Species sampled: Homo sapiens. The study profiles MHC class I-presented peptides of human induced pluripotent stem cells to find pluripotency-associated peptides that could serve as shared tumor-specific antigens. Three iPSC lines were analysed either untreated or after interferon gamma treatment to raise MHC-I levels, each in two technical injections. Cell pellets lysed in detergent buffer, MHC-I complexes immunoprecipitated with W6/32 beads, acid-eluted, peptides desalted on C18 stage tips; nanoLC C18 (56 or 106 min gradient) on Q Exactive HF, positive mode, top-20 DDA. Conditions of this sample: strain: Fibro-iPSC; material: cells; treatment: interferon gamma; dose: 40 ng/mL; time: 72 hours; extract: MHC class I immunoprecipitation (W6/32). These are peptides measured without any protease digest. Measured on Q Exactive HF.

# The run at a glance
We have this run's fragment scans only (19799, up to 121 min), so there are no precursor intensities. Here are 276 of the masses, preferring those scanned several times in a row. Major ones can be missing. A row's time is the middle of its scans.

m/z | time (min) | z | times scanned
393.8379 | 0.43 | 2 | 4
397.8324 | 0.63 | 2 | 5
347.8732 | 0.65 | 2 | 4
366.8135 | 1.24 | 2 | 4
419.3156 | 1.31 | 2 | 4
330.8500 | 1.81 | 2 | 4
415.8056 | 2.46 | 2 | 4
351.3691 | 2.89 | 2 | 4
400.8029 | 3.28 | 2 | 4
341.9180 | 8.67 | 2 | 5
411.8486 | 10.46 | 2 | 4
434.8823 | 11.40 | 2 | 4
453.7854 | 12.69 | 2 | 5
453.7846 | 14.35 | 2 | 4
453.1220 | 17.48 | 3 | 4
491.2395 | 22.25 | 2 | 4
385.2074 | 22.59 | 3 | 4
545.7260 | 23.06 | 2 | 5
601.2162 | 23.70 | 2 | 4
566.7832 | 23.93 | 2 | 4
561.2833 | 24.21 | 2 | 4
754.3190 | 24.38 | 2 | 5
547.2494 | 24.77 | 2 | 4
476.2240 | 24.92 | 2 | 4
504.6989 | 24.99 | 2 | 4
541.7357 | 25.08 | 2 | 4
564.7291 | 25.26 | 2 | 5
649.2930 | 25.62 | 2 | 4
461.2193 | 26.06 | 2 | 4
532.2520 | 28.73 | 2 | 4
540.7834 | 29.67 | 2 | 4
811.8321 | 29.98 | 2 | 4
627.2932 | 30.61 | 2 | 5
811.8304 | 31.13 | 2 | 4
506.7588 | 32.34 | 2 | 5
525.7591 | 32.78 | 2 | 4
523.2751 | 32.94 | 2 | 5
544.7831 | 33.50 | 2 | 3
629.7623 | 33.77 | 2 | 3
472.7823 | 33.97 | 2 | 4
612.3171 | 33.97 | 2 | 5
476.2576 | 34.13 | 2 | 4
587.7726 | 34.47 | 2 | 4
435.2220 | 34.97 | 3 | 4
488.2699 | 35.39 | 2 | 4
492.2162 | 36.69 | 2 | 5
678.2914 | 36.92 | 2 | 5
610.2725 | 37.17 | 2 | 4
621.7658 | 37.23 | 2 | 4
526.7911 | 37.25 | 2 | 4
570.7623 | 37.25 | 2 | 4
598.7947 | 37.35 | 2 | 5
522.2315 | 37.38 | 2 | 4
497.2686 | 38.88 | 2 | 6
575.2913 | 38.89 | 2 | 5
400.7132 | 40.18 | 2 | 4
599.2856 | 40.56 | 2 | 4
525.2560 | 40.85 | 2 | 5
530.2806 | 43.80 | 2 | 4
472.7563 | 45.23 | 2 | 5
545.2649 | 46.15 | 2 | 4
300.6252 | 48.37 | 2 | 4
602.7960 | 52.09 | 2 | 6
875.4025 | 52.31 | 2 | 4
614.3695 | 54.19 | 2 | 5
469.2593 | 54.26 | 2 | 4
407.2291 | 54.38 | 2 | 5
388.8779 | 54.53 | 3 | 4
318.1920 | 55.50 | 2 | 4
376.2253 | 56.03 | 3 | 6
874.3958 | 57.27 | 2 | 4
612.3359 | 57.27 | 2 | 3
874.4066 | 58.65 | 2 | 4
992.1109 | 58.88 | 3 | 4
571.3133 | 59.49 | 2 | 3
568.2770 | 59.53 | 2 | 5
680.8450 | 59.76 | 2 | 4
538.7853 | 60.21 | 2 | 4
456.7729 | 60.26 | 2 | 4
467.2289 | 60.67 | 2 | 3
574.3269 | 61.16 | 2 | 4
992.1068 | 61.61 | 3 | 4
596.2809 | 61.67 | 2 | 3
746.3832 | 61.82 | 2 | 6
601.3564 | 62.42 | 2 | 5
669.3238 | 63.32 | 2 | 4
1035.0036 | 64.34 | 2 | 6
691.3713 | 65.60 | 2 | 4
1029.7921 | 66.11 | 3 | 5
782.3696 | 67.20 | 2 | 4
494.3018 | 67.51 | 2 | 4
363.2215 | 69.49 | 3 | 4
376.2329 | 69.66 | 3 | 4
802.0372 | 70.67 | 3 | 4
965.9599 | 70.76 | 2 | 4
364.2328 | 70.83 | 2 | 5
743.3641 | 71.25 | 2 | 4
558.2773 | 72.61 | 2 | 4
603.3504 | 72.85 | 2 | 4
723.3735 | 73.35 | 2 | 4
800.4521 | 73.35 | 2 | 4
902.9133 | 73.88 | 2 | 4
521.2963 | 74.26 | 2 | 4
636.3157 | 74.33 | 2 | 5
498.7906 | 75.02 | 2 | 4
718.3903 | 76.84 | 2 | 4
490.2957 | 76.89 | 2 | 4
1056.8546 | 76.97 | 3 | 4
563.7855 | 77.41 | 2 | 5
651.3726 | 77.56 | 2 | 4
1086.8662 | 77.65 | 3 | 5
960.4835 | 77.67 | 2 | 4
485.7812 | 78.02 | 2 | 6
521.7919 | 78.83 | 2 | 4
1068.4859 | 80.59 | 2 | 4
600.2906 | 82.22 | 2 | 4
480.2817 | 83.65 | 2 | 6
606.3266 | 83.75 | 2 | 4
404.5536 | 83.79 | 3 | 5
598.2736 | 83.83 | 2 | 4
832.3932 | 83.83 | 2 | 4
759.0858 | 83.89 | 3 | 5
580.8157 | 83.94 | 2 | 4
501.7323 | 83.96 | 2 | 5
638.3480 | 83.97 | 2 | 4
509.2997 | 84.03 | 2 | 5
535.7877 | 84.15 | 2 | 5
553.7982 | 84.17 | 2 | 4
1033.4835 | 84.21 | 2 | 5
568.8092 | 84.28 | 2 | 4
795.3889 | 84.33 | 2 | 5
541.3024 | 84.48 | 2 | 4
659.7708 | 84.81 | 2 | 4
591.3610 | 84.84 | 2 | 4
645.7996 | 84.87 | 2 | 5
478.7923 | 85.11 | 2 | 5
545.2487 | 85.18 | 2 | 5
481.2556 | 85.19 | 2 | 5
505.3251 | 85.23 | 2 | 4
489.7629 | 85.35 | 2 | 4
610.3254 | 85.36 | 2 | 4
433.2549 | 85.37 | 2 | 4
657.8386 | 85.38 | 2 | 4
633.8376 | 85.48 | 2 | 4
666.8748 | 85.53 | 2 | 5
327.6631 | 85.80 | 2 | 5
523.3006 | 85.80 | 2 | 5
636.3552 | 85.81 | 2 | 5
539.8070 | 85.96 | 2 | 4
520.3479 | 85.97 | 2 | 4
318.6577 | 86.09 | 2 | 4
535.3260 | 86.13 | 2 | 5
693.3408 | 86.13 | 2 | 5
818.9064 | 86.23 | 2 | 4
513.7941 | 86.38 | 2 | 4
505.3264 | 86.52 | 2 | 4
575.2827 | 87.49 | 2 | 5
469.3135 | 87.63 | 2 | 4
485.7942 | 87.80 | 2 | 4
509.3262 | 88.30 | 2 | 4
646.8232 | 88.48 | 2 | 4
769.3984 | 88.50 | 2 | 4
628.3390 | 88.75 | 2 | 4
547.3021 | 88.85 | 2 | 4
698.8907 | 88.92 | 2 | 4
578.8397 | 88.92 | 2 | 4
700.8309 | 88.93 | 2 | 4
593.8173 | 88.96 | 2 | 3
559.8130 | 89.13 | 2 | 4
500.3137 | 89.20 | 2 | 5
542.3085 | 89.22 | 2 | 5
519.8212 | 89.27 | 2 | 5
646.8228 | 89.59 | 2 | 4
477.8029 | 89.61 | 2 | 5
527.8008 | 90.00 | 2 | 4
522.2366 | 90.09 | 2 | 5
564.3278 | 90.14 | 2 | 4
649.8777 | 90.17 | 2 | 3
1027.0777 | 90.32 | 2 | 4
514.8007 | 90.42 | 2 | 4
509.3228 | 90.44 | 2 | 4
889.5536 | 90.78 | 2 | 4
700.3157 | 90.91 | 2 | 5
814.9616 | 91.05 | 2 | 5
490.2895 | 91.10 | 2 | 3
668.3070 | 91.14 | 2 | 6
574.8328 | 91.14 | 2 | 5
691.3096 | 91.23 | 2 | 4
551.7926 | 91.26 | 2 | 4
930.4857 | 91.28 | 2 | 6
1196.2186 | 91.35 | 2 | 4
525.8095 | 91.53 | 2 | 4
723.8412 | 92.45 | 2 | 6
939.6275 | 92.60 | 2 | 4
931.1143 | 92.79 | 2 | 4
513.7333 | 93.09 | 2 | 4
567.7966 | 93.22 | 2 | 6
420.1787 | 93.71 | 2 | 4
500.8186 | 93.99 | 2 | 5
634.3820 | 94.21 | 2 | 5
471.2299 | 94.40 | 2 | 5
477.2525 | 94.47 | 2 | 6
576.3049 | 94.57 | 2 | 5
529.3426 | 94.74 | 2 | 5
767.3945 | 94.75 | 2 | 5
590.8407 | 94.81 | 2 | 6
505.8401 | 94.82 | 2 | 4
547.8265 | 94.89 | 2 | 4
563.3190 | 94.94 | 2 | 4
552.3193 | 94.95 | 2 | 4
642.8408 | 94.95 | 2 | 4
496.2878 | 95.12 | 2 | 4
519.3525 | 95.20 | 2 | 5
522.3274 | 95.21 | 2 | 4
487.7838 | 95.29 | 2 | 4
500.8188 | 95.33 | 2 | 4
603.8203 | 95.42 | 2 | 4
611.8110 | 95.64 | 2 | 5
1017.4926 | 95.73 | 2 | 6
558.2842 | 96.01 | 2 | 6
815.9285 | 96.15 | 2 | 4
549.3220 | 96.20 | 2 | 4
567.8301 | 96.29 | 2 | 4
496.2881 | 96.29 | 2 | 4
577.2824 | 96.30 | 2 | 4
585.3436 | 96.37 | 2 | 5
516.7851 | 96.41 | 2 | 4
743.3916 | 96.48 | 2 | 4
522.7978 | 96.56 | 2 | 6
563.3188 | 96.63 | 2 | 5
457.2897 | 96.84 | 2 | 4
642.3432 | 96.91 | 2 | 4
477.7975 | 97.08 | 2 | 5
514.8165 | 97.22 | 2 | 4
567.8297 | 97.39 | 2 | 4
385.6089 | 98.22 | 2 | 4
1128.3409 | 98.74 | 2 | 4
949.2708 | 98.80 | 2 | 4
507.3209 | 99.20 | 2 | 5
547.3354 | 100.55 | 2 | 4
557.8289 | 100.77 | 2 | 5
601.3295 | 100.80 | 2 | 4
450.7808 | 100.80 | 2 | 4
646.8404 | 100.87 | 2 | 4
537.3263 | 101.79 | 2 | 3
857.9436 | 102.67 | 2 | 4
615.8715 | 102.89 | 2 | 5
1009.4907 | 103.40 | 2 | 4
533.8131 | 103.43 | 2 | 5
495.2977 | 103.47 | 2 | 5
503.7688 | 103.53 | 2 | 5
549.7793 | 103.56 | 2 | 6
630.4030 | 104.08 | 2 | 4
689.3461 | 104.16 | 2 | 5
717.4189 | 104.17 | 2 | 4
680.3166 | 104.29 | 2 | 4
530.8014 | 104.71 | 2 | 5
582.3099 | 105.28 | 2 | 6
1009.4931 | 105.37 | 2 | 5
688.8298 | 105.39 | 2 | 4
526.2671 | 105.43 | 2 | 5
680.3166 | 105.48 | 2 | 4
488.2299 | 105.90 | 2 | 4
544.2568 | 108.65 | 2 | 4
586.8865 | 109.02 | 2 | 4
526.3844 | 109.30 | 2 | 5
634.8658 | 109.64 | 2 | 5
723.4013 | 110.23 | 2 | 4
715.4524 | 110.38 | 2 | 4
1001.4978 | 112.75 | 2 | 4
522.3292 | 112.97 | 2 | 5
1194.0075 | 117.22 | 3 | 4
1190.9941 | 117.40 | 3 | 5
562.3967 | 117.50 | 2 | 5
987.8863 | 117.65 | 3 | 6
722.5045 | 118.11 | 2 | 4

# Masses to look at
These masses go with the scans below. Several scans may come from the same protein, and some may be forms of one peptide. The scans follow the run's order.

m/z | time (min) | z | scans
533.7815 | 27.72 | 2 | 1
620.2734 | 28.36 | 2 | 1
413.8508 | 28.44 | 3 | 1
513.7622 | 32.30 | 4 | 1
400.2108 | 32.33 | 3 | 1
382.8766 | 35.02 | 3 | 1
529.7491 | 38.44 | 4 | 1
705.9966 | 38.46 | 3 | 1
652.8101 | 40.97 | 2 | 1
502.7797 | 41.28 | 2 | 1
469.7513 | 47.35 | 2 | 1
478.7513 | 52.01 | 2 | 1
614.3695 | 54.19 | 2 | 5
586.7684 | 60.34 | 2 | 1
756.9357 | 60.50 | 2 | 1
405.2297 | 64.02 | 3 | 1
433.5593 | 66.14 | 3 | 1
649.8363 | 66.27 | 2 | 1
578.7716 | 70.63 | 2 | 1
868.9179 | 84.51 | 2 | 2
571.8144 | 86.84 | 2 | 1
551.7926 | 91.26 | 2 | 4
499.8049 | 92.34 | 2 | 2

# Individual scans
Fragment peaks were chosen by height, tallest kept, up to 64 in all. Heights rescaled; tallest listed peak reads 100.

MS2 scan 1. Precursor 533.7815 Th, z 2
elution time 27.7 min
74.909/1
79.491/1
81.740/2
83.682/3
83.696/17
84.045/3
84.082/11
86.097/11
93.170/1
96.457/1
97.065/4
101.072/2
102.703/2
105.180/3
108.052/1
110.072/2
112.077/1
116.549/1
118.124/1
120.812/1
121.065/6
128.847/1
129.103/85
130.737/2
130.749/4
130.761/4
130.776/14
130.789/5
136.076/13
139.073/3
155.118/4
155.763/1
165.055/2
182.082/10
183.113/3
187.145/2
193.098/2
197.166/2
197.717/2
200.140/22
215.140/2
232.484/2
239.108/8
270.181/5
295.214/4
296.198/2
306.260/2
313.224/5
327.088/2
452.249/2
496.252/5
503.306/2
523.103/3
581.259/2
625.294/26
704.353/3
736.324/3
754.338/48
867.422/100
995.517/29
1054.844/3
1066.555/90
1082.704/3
Proposed peptide: AKLEERTGY (confident)
Source protein: Zinc finger Ran-binding domain-containing protein 2 (ZRANB2, O95218)
Fragment assignments: [(182.082, "y1"), (496.252, "y4"), (625.294, "y5"), (754.338, "y6"), (867.422, "y7"), (995.517, "y8"), (200.140, "b2"), (313.224, "b3"), (736.324, "y6-H2O"), (183.113, "b2-NH3"), (295.214, "b3-H2O"), (296.198, "b3-NH3"), (1066.555, "precursor"), (84.045, "immonium E-H2O"), (84.082, "immonium K-NH3"), (86.097, "immonium L/I"), (136.076, "immonium Y")]

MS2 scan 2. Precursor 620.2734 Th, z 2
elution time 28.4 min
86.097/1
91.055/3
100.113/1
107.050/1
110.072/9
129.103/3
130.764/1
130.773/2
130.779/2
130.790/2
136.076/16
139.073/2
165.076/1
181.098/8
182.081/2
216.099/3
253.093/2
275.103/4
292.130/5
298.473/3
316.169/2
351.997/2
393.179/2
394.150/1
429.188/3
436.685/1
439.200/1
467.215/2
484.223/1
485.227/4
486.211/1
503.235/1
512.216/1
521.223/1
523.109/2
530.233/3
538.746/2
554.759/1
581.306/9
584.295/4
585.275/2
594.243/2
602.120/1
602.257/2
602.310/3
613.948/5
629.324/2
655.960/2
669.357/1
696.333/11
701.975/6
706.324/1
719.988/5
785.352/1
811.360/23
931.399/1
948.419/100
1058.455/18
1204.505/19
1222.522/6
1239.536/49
Proposed peptide: YQHDDGRVSY (confident)
Source protein: Glia maturation factor beta (GMFB, P60983)
Fragment assignments: [(182.081, "y1"), (581.306, "y5"), (696.333, "y6"), (811.360, "y7"), (948.419, "y8"), (538.746, "y9++"), (292.130, "b2"), (429.188, "b3"), (436.685, "b7++"), (931.399, "y8-NH3"), (530.233, "y9-NH3++"), (275.103, "b2-NH3"), (521.223, "b9-NH3++"), (1239.536, "precursor"), (253.093, "internal-HD"), (110.072, "immonium H"), (136.076, "immonium Y")]

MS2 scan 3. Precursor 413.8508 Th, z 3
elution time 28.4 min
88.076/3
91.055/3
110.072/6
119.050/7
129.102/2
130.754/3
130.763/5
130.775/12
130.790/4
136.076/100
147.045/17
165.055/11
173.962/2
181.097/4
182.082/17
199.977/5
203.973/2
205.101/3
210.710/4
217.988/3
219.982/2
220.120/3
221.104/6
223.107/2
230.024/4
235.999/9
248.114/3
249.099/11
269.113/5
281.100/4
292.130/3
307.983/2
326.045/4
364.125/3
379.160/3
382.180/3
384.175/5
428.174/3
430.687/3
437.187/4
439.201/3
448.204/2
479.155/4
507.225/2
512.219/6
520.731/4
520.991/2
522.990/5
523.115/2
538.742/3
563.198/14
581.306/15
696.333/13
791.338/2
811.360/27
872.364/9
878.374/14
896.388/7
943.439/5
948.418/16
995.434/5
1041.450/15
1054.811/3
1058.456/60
The same neutral mass as scan 2, in a different charge state and at about the same time. Recurring here: that scan's b2, y1, y5, y6, y7, y8 and y9++.
Proposed peptide: YQHDDGRVSY (confident)
Source protein: Glia maturation factor beta (GMFB, P60983)
Fragment assignments: [(182.082, "y1"), (269.113, "y2"), (581.306, "y5"), (696.333, "y6"), (811.360, "y7"), (948.418, "y8"), (538.742, "y9++"), (292.130, "b2"), (872.364, "b7"), (428.174, "b7-NH3++"), (520.731, "b9-H2O++"), (110.072, "immonium H"), (136.076, "immonium Y")]

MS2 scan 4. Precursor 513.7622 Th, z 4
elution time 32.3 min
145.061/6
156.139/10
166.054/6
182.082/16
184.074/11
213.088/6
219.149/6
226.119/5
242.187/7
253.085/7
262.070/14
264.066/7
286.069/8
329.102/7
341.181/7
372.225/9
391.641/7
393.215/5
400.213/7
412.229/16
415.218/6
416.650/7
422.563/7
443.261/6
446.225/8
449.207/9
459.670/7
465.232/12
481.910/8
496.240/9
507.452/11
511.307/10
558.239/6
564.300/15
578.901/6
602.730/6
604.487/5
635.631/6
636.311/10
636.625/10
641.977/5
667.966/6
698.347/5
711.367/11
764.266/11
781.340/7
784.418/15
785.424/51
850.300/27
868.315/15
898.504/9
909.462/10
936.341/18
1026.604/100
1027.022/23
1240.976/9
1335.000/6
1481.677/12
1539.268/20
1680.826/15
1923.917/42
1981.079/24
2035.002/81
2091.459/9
Proposed peptide: KKDAKSNYKMM(ox)FVKSSGS (tentative); or KKDAKSNYKM(ox)MFVKSSGS (tentative)
The doubt is over which residue is modified.
Source protein: Small acidic protein (SMAP, O00193)
Fragment assignments under the best match: [(465.232, "y5"), (564.300, "y6"), (711.367, "y7"), (1481.677, "y13"), (1680.826, "y15"), (1923.917, "y17"), (641.977, "y17+++"), (372.225, "b3"), (443.261, "b4"), (145.061, "y2-H2O")]

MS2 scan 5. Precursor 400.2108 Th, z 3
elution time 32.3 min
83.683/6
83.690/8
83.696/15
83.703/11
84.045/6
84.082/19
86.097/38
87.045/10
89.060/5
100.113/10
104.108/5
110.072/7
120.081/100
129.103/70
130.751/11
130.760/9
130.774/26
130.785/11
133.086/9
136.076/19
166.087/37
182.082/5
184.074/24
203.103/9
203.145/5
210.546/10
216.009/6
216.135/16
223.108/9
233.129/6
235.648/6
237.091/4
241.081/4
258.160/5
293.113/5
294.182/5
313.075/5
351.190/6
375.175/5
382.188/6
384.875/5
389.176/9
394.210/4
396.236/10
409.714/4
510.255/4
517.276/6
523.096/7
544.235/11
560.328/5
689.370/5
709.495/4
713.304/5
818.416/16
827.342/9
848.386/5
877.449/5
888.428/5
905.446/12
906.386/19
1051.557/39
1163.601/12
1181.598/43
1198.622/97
Proposed peptide: RKFQEESKF (fairly confident)
Source protein: Coiled-coil domain-containing protein 160 (CCDC160, A6NGH7)
Fragment assignments: [(166.087, "y1"), (294.182, "y2"), (510.255, "y4"), (560.328, "b4"), (689.370, "b5"), (818.416, "b6"), (409.714, "b6++"), (905.446, "b7"), (517.276, "b8++"), (375.175, "y6-H2O++"), (888.428, "b7-NH3"), (877.449, "a7"), (394.210, "precursor-H2O+++"), (1198.622, "precursor"), (84.045, "immonium E-H2O"), (84.082, "immonium K-NH3"), (120.081, "immonium F")]

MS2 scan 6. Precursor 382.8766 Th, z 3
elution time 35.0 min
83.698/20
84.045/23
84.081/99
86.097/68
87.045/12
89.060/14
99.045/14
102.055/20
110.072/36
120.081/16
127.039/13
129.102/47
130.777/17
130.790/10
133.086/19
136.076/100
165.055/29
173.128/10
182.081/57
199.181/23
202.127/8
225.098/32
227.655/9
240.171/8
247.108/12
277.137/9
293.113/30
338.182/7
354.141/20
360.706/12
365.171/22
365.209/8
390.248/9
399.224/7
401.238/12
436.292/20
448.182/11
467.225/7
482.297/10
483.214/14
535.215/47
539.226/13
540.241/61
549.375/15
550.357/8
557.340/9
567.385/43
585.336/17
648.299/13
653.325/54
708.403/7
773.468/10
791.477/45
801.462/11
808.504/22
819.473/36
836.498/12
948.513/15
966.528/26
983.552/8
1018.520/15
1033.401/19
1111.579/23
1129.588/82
Proposed peptide: KKLELSHEY (confident)
Source protein: Chromodomain-helicase-DNA-binding protein 8 (CHD8, Q9HCK8)
Fragment assignments: [(182.081, "y1"), (448.182, "y3"), (535.215, "y4"), (648.299, "y5"), (1018.520, "y8"), (129.102, "b2++"), (836.498, "b7"), (293.113, "y2-H2O"), (240.171, "b2-NH3"), (482.297, "b4-NH3"), (819.473, "b7-NH3"), (948.513, "b8-NH3"), (808.504, "a7"), (338.182, "internal-LSH"), (354.141, "internal-SHE"), (467.225, "internal-ELSH"), (84.045, "immonium E-H2O"), (84.081, "immonium K-NH3"), (86.097, "immonium L/I"), (102.055, "immonium E"), (110.072, "immonium H"), (136.076, "immonium Y")]

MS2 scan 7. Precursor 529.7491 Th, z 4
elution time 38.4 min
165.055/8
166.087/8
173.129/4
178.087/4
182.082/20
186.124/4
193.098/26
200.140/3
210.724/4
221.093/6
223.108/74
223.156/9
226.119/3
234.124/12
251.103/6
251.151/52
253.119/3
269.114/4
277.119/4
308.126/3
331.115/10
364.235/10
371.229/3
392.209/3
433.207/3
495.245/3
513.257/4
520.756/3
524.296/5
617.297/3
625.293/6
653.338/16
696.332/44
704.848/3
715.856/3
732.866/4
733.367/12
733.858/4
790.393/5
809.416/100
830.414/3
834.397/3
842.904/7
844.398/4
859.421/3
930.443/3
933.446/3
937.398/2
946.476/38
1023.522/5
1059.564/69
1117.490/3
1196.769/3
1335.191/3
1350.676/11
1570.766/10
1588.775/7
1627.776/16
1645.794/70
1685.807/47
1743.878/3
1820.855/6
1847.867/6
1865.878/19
Proposed peptide: SYGYGGTGKKSTNSRFENY (fairly confident)
Source protein: Heterogeneous nuclear ribonucleoprotein U-like protein 1 (HNRNPUL1, Q9BUJ2)
Fragment assignments: [(182.082, "y1"), (1117.490, "y9"), (715.856, "y12++"), (1588.775, "y14"), (1645.794, "y15"), (1865.878, "y17"), (933.446, "y17++"), (251.103, "b2"), (308.126, "b3"), (1820.855, "b17"), (1570.766, "y14-H2O"), (1627.776, "y15-H2O"), (1847.867, "y17-H2O"), (223.108, "a2")]

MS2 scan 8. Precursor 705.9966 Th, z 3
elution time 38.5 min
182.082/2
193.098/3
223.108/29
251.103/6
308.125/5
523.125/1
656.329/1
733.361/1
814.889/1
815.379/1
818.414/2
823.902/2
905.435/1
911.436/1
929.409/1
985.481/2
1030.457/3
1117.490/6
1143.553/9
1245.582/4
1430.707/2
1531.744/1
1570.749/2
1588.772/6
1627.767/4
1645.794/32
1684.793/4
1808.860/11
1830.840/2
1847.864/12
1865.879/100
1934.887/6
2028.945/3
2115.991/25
Same neutral mass as scan 7, in a different charge state and at about the same time. The peaks in common include that scan's b2, b3, y1, y9, y14, y15 and y17.
Proposed peptide: SYGYGGTGKKSTNSRFENY (confident)
Source protein: Heterogeneous nuclear ribonucleoprotein U-like protein 1 (HNRNPUL1, Q9BUJ2)
Fragment assignments: [(182.082, "y1"), (929.409, "y7"), (1030.457, "y8"), (1117.490, "y9"), (1245.582, "y10"), (1430.707, "y12"), (1531.744, "y13"), (1588.772, "y14"), (1645.794, "y15"), (1808.860, "y16"), (1865.879, "y17"), (2028.945, "y18"), (251.103, "b2"), (308.125, "b3"), (1934.887, "b18"), (1570.749, "y14-H2O"), (1627.767, "y15-H2O"), (814.889, "y15-NH3++"), (1847.864, "y17-H2O"), (223.108, "a2")]

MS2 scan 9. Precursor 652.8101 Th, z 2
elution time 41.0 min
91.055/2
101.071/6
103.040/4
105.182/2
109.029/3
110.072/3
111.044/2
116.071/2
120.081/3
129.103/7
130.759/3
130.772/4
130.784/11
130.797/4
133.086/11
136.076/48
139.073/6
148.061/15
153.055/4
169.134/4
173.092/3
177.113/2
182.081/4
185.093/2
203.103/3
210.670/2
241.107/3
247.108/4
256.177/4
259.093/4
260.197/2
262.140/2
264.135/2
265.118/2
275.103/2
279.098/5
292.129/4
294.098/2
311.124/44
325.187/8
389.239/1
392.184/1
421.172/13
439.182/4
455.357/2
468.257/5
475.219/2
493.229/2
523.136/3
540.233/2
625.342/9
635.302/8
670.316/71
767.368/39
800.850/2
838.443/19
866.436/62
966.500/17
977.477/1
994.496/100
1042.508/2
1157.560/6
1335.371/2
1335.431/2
Proposed peptide: RVPDSDPVQYE (confident)
Source protein: Melanoma-associated antigen E1 (MAGEE1, Q9HCI5)
Fragment assignments: [(148.061, "y1"), (311.124, "y2"), (439.182, "y3"), (635.302, "y5"), (256.177, "b2"), (468.257, "b4"), (670.316, "b6"), (767.368, "b7"), (866.436, "b8"), (994.496, "b9"), (1157.560, "b10"), (421.172, "y3-H2O"), (977.477, "b9-NH3"), (838.443, "a8"), (966.500, "a9"), (264.135, "internal-QY-CO"), (292.129, "internal-QY"), (325.187, "internal-PVQ"), (101.071, "immonium Q"), (136.076, "immonium Y")]

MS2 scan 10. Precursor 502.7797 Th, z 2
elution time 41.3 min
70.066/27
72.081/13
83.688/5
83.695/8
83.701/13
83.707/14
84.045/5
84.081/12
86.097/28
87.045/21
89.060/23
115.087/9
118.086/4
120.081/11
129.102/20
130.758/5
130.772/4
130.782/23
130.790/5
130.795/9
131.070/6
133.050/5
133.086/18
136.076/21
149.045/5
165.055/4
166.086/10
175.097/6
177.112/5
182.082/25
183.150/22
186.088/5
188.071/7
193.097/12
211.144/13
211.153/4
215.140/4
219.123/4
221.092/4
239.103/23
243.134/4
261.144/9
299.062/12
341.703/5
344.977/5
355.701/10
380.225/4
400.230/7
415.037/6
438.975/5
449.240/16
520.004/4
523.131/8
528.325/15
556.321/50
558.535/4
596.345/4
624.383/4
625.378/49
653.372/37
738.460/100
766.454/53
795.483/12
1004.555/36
Proposed peptide: RKDGVPIGY (confident)
Source protein: Peptidyl-prolyl cis-trans isomerase H (PPIH, O43447)
Fragment assignments: [(182.082, "y1"), (239.103, "y2"), (449.240, "y4"), (400.230, "b3"), (556.321, "b5"), (653.372, "b6"), (766.454, "b7"), (221.092, "y2-H2O"), (528.325, "a5"), (625.378, "a6"), (738.460, "a7"), (1004.555, "precursor"), (70.066, "immonium P"), (72.081, "immonium V"), (84.081, "immonium K-NH3"), (86.097, "immonium L/I"), (136.076, "immonium Y")]

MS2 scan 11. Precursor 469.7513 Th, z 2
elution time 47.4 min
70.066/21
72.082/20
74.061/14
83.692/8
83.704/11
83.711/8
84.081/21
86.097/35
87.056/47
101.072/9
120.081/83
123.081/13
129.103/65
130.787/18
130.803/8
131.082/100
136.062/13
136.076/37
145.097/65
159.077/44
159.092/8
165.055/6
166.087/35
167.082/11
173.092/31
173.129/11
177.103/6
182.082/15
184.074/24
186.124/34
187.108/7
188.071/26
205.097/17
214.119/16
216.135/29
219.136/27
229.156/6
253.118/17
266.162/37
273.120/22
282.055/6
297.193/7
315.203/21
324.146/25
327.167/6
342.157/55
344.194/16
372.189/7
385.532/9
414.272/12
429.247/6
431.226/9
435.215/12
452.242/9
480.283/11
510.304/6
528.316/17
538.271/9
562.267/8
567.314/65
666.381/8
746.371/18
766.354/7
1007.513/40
Proposed peptide: SANVSKVSF (confident)
Source protein: Abnormal spindle-like microcephaly-associated protein (ASPM, Q8IZT6)
Fragment assignments: [(166.087, "y1"), (253.118, "y2"), (480.283, "y4"), (567.314, "y5"), (666.381, "y6"), (159.077, "b2"), (273.120, "b3"), (372.189, "b4"), (131.082, "a2"), (344.194, "a4"), (297.193, "internal-VSK-H2O"), (315.203, "internal-VSK"), (414.272, "internal-VSKV"), (429.247, "internal-NVSK"), (72.082, "immonium V"), (84.081, "immonium K-NH3"), (87.056, "immonium N"), (120.081, "immonium F")]

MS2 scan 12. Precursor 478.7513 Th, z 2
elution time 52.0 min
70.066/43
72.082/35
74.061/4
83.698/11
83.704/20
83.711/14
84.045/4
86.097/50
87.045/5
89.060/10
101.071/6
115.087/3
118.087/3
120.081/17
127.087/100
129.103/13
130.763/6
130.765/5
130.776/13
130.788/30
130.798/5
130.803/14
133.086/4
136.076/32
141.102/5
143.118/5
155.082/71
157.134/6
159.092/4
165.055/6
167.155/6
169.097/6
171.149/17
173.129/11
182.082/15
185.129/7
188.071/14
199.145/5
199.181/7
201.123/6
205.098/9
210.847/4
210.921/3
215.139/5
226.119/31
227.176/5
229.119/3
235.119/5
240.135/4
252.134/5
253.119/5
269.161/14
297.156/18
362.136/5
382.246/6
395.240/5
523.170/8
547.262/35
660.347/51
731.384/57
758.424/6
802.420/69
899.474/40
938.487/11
Proposed peptide: GPAAIREGW (confident)
Source protein: Spermidine synthase (SRM, P19623)
Fragment assignments: [(205.098, "y1"), (547.262, "y4"), (660.347, "y5"), (731.384, "y6"), (802.420, "y7"), (899.474, "y8"), (155.082, "b2"), (226.119, "b3"), (297.156, "b4"), (127.087, "a2"), (269.161, "a4"), (141.102, "internal-PA-CO"), (157.134, "internal-AI-CO"), (169.097, "internal-PA"), (185.129, "internal-AI"), (240.135, "internal-PAA"), (70.066, "immonium P"), (84.045, "immonium E-H2O"), (86.097, "immonium L/I"), (159.092, "immonium W")]

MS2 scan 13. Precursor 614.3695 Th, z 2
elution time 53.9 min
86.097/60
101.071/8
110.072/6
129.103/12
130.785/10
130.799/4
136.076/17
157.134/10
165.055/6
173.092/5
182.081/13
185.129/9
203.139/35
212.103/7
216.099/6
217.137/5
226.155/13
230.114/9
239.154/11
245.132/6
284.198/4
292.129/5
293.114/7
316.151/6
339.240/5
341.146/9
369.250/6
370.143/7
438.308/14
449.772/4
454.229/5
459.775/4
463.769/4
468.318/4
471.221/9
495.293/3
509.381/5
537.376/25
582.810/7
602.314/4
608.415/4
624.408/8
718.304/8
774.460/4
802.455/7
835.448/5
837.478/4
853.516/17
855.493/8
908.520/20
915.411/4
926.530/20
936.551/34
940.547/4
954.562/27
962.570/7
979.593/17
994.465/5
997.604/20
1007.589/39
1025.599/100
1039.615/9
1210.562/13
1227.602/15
Proposed peptide: PKLVVSTQTALA (confident)
Source protein: Albumin (ALB, P02769, Bos taurus), a common contaminant
Fragment assignments: [(203.139, "y2"), (226.155, "b2"), (339.240, "b3"), (438.308, "b4"), (537.376, "b5"), (624.408, "b6"), (853.516, "b8"), (954.562, "b9"), (1025.599, "b10"), (185.129, "y2-H2O"), (936.551, "b9-H2O"), (1007.589, "b10-H2O"), (509.381, "a5"), (997.604, "a10"), (173.092, "internal-TA"), (212.103, "internal-TQ-H2O"), (230.114, "internal-TQ"), (86.097, "immonium L/I"), (101.071, "immonium Q")]

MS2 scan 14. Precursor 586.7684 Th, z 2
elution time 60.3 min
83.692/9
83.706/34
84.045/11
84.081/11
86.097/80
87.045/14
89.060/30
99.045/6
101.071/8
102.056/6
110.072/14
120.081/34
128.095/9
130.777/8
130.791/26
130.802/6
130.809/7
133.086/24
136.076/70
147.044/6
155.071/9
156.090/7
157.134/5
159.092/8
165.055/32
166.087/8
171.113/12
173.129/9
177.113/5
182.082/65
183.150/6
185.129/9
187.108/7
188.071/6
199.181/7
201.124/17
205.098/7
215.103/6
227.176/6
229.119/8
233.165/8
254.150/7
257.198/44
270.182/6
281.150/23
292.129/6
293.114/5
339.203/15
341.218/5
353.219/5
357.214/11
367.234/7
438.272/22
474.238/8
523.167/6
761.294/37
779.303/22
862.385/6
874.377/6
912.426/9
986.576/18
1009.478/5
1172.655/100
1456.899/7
Proposed peptide: WTEM(ox)NTIVY (fairly confident)
Source protein: Chromodomain-helicase-DNA-binding protein 8 (CHD8, Q9HCK8)
Fragment assignments: [(182.082, "y1"), (281.150, "y2"), (779.303, "b6"), (761.294, "b6-H2O"), (874.377, "b7-H2O"), (84.045, "immonium E-H2O"), (86.097, "immonium L/I"), (102.056, "immonium E"), (136.076, "immonium Y"), (159.092, "immonium W")]

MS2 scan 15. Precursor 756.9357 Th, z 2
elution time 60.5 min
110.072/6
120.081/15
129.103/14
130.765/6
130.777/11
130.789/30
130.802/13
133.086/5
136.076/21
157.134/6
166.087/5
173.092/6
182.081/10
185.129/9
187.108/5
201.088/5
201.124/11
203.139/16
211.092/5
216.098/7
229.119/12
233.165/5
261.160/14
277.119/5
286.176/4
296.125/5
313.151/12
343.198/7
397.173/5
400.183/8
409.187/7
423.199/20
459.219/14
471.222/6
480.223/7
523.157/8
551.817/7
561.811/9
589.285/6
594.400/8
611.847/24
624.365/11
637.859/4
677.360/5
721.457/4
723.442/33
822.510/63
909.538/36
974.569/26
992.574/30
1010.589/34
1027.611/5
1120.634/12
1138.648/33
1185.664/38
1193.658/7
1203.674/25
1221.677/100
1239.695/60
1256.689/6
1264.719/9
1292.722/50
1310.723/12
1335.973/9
Relative to scan 13, the neutral mass is about 285.13 Da heavier. Recurring here: that scan's y2. Moved by the same mass: that scan's b4 to 723.442 (b7 here), b5 to 822.510 (b8 here), b6 to 909.538 (b9 here), b8 to 1138.648 (b11 here), b9 to 1239.695 (b12 here).
Proposed peptide: VEGPKLVVSTQTALA (confident)
Source protein: Albumin (ALB, P02769, Bos taurus), a common contaminant
Fragment assignments: [(203.139, "y2"), (229.119, "b2"), (723.442, "b7"), (822.510, "b8"), (909.538, "b9"), (1010.589, "b10"), (1138.648, "b11"), (1239.695, "b12"), (1310.723, "b13"), (185.129, "y2-H2O"), (992.574, "b10-H2O"), (1120.634, "b11-H2O"), (1221.677, "b12-H2O"), (1292.722, "b13-H2O"), (201.124, "a2"), (173.092, "internal-TA"), (187.108, "internal-VS"), (286.176, "internal-VVS")]

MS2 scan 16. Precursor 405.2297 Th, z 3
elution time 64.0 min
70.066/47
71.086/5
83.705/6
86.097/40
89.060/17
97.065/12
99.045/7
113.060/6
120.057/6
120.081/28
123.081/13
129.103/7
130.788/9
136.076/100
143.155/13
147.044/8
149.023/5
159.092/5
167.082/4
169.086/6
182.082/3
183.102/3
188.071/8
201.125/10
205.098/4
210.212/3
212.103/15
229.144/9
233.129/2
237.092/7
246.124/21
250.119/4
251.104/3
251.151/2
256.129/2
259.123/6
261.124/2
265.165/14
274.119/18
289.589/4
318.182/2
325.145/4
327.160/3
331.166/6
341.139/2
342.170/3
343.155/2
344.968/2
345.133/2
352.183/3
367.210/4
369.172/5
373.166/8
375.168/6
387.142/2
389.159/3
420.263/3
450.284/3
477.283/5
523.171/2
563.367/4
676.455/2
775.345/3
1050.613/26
Proposed peptide: YPNYLIRKF (confident)
Source protein: Mis18-binding protein 1 (MIS18BP1, Q6P0N0)
Fragment assignments: [(450.284, "y3"), (563.367, "y4"), (676.455, "y5"), (420.263, "y6++"), (477.283, "y7++"), (1050.613, "y8"), (261.124, "b2"), (375.168, "b3"), (233.129, "a2"), (212.103, "internal-PN"), (70.066, "immonium P"), (86.097, "immonium L/I"), (120.081, "immonium F"), (136.076, "immonium Y")]

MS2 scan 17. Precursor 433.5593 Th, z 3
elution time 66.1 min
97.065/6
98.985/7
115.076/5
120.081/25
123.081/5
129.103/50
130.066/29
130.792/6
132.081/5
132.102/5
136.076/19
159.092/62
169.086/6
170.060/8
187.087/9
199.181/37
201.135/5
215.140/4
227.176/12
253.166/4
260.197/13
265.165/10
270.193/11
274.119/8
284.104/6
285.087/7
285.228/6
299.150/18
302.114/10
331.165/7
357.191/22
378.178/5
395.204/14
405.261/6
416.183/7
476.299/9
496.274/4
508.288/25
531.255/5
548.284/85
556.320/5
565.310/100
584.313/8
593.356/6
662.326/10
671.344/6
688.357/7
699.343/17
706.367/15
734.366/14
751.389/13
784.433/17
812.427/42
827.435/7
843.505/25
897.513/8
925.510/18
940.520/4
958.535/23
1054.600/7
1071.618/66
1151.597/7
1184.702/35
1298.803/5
Proposed peptide: RLYDWGLRGY (confident)
Source protein: MICOS complex subunit MIC26 (APOO, Q9BUR5)
Fragment assignments: [(395.204, "y3"), (508.288, "y4"), (565.310, "y5"), (751.389, "y6"), (270.193, "b2"), (548.284, "b4"), (734.366, "b5"), (378.178, "y3-NH3"), (253.166, "b2-NH3"), (531.255, "b4-NH3"), (405.261, "a3"), (706.367, "a5"), (357.191, "internal-WGL"), (136.076, "immonium Y"), (159.092, "immonium W")]

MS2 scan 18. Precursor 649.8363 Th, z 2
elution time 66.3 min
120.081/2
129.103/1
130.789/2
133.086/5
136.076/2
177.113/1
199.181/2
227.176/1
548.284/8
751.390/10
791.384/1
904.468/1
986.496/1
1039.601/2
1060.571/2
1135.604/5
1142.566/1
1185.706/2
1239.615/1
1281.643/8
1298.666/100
Proposed peptide: RLYDWGLRGY (confident)
Source protein: MICOS complex subunit MIC26 (APOO, Q9BUR5)
Fragment assignments: [(751.390, "y6"), (1142.566, "y9"), (548.284, "b4"), (791.384, "b6"), (904.468, "b7"), (1060.571, "b8"), (1298.666, "precursor"), (136.076, "immonium Y")]

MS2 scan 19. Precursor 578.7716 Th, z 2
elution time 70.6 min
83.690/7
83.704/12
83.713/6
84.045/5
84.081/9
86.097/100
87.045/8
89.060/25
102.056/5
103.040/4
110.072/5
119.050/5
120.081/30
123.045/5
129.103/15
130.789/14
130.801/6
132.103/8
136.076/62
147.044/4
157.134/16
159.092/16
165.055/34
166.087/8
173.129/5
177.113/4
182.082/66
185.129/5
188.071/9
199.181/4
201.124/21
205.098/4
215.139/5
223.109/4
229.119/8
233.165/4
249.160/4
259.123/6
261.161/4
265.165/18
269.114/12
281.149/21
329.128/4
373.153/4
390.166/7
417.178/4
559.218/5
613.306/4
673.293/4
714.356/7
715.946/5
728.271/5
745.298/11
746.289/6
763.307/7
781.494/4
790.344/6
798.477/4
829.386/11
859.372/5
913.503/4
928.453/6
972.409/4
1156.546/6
Relative to scan 14, this peptide measures about 15.99 Da lighter. Shared peaks include that scan's y1 and y2. Moved by the same mass: scan 14's b6 to 763.307.
Proposed peptide: WTEMNTIVY (confident)
Source protein: Chromodomain-helicase-DNA-binding protein 8 (CHD8, Q9HCK8)
Fragment assignments: [(182.082, "y1"), (281.149, "y2"), (417.178, "b3"), (763.307, "b6"), (745.298, "b6-H2O"), (746.289, "b6-NH3"), (859.372, "b7-NH3"), (215.139, "internal-TI"), (84.045, "immonium E-H2O"), (86.097, "immonium L/I"), (102.056, "immonium E"), (136.076, "immonium Y"), (159.092, "immonium W")]

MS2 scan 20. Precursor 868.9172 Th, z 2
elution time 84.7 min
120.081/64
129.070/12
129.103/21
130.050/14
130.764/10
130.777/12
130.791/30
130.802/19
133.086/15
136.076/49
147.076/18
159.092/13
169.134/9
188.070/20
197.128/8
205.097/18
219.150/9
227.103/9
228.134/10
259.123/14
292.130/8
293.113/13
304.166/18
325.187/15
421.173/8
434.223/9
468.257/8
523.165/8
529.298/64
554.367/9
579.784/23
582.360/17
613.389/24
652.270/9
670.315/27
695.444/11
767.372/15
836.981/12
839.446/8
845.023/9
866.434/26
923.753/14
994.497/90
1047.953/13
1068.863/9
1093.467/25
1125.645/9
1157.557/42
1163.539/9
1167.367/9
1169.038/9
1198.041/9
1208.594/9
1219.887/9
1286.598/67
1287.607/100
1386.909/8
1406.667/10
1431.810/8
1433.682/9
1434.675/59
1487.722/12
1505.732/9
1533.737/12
Against scan 9, this peptide measures about 432.21 Da heavier. Recurring here: that scan's b4, b6, b7, b8, b9 and b10.
Proposed peptide: RVPDSDPVQYEFVW (confident)
Source protein: Melanoma-associated antigen E1 (MAGEE1, Q9HCI5)
Fragment assignments: [(205.097, "y1"), (304.166, "y2"), (468.257, "b4"), (670.315, "b6"), (767.372, "b7"), (866.434, "b8"), (994.497, "b9"), (1157.557, "b10"), (1286.598, "b11"), (1433.682, "b12"), (325.187, "internal-PVQ"), (421.173, "internal-QYE"), (120.081, "immonium F"), (136.076, "immonium Y"), (159.092, "immonium W"), (1287.607, "b11 iso1")]

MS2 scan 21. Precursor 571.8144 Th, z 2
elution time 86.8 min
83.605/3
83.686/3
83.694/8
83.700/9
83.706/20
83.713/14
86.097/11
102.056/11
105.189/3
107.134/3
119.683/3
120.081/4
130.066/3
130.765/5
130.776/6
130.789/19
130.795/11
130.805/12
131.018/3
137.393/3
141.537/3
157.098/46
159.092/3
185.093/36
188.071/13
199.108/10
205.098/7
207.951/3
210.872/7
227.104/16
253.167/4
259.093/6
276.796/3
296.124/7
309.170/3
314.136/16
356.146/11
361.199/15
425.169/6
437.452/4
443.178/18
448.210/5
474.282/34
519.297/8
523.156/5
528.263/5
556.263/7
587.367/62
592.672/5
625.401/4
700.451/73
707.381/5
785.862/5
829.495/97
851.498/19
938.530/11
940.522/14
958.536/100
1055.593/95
Proposed peptide: SPEELLLRW (confident)
Source protein: Plastin-3 (PLS3, P13797) (or a close relative)
Fragment assignments: [(205.098, "y1"), (361.199, "y2"), (474.282, "y3"), (587.367, "y4"), (700.451, "y5"), (829.495, "y6"), (958.536, "y7"), (1055.593, "y8"), (185.093, "b2"), (314.136, "b3"), (443.178, "b4"), (556.263, "b5"), (938.530, "b8"), (940.522, "y7-H2O"), (519.297, "y8-H2O++"), (296.124, "b3-H2O"), (425.169, "b4-H2O"), (157.098, "a2"), (528.263, "a5"), (199.108, "internal-PE-CO"), (227.104, "internal-PE"), (259.093, "internal-EE"), (356.146, "internal-PEE"), (86.097, "immonium L/I"), (102.056, "immonium E"), (159.092, "immonium W")]

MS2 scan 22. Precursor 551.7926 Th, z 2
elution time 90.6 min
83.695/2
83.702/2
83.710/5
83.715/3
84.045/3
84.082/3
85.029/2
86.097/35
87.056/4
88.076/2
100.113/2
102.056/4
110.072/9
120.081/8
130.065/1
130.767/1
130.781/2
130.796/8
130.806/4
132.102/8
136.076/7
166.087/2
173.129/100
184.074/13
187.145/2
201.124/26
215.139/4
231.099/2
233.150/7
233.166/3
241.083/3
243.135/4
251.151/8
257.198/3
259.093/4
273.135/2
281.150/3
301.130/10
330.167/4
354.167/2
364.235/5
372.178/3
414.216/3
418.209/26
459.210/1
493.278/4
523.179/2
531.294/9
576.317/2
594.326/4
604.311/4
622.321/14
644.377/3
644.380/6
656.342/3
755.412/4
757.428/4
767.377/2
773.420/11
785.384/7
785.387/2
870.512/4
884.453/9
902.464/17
Proposed peptide: SLEELLHYV (confident)
Source protein: E3 ubiquitin-protein transferase RMND5B (RMND5B, Q96G75)
Fragment assignments: [(281.150, "y2"), (418.209, "y3"), (531.294, "y4"), (644.377, "y5"), (773.420, "y6"), (902.464, "y7"), (201.124, "b2"), (330.167, "b3"), (459.210, "b4"), (755.412, "y6-H2O"), (884.453, "y7-H2O"), (173.129, "a2"), (215.139, "internal-LE-CO"), (231.099, "internal-EE-CO"), (241.083, "internal-EE-H2O"), (243.135, "internal-LE"), (251.151, "internal-LH"), (259.093, "internal-EE"), (273.135, "internal-HY-CO"), (301.130, "internal-HY"), (354.167, "internal-LEE-H2O"), (364.235, "internal-LLH"), (372.178, "internal-LEE"), (414.216, "internal-LHY"), (493.278, "internal-ELLH"), (84.045, "immonium E-H2O"), (86.097, "immonium L/I"), (102.056, "immonium E"), (110.072, "immonium H"), (136.076, "immonium Y")]

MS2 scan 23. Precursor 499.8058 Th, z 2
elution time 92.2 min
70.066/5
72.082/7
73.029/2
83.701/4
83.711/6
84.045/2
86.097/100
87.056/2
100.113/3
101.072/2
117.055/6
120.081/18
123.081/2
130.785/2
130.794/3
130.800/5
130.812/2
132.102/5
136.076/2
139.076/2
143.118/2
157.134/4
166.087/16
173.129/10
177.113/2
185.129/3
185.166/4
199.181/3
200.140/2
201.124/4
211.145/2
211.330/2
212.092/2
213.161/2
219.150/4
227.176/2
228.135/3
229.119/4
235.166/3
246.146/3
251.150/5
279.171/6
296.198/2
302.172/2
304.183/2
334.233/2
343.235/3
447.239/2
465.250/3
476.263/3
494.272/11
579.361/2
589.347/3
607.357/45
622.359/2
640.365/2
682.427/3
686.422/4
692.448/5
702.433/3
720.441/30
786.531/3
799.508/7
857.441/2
Proposed peptide: HLGSVILIF (fairly confident)
Source protein: Serine/threonine/tyrosine-interacting-like protein 1 (STYXL1, Q9Y6J8)
Fragment assignments: [(166.087, "y1"), (279.171, "y2"), (251.150, "b2"), (494.272, "b5"), (607.357, "b6"), (304.183, "b6++"), (720.441, "b7"), (476.263, "b5-H2O"), (589.347, "b6-H2O"), (702.433, "b7-H2O"), (579.361, "a6"), (692.448, "a7"), (185.166, "internal-VI-CO"), (199.181, "internal-IL-CO"), (213.161, "internal-VI"), (227.176, "internal-IL"), (72.082, "immonium V"), (86.097, "immonium L/I"), (120.081, "immonium F")]

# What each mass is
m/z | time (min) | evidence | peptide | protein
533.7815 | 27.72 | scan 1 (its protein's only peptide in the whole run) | AKLEERTGY | ZRANB2 (rests on one peptide)
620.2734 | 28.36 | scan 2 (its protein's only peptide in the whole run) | YQHDDGRVSY | GMFB (rests on one peptide)
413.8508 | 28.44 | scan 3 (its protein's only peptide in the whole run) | YQHDDGRVSY | GMFB (rests on one peptide)
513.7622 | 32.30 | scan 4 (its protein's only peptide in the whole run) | KKDAKSNYKMM(ox)FVKSSGS (site uncertain) | SMAP (rests on one peptide)
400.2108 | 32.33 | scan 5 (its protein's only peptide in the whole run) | RKFQEESKF | CCDC160 (rests on one peptide)
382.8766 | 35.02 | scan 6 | KKLELSHEY | CHD8
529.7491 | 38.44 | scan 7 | SYGYGGTGKKSTNSRFENY | HNRNPUL1
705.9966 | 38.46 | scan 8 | SYGYGGTGKKSTNSRFENY | HNRNPUL1
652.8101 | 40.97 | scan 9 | RVPDSDPVQYE | MAGEE1
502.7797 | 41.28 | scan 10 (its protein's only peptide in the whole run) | RKDGVPIGY | PPIH (rests on one peptide)
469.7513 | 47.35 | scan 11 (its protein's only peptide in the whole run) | SANVSKVSF | ASPM (rests on one peptide)
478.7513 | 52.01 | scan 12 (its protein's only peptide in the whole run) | GPAAIREGW | SRM (rests on one peptide)
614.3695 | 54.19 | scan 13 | PKLVVSTQTALA | ALB of Bos taurus, a contaminant
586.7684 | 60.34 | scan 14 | WTEM(ox)NTIVY | CHD8
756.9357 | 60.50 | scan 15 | VEGPKLVVSTQTALA | ALB of Bos taurus, a contaminant
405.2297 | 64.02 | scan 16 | YPNYLIRKF | MIS18BP1
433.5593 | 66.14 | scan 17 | RLYDWGLRGY | APOO
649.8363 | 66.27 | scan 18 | RLYDWGLRGY | APOO
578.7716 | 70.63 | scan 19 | WTEMNTIVY | CHD8
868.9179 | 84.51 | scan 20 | RVPDSDPVQYEFVW | MAGEE1
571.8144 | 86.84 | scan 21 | SPEELLLRW | PLS3 (or a close relative)
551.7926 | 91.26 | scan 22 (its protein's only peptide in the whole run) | SLEELLHYV | RMND5B (rests on one peptide)
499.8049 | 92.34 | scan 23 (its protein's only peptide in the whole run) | HLGSVILIF | STYXL1 (rests on one peptide)

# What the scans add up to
- Scans 6, 14 and 19: 2 peptides of Chromodomain-helicase-DNA-binding protein 8 (CHD8, Q9HCK8). These scans cover residues 797-805 and 881-889 of its 2581 residues.
- Scans 9 and 20: 2 peptides of Melanoma-associated antigen E1 (MAGEE1, Q9HCI5). These scans cover residues 888-901 of its 957 residues.
- Scans 13 and 15: 2 peptides of Albumin (ALB, P02769, Bos taurus), a common contaminant. These scans cover residues 593-607 of its 607 residues.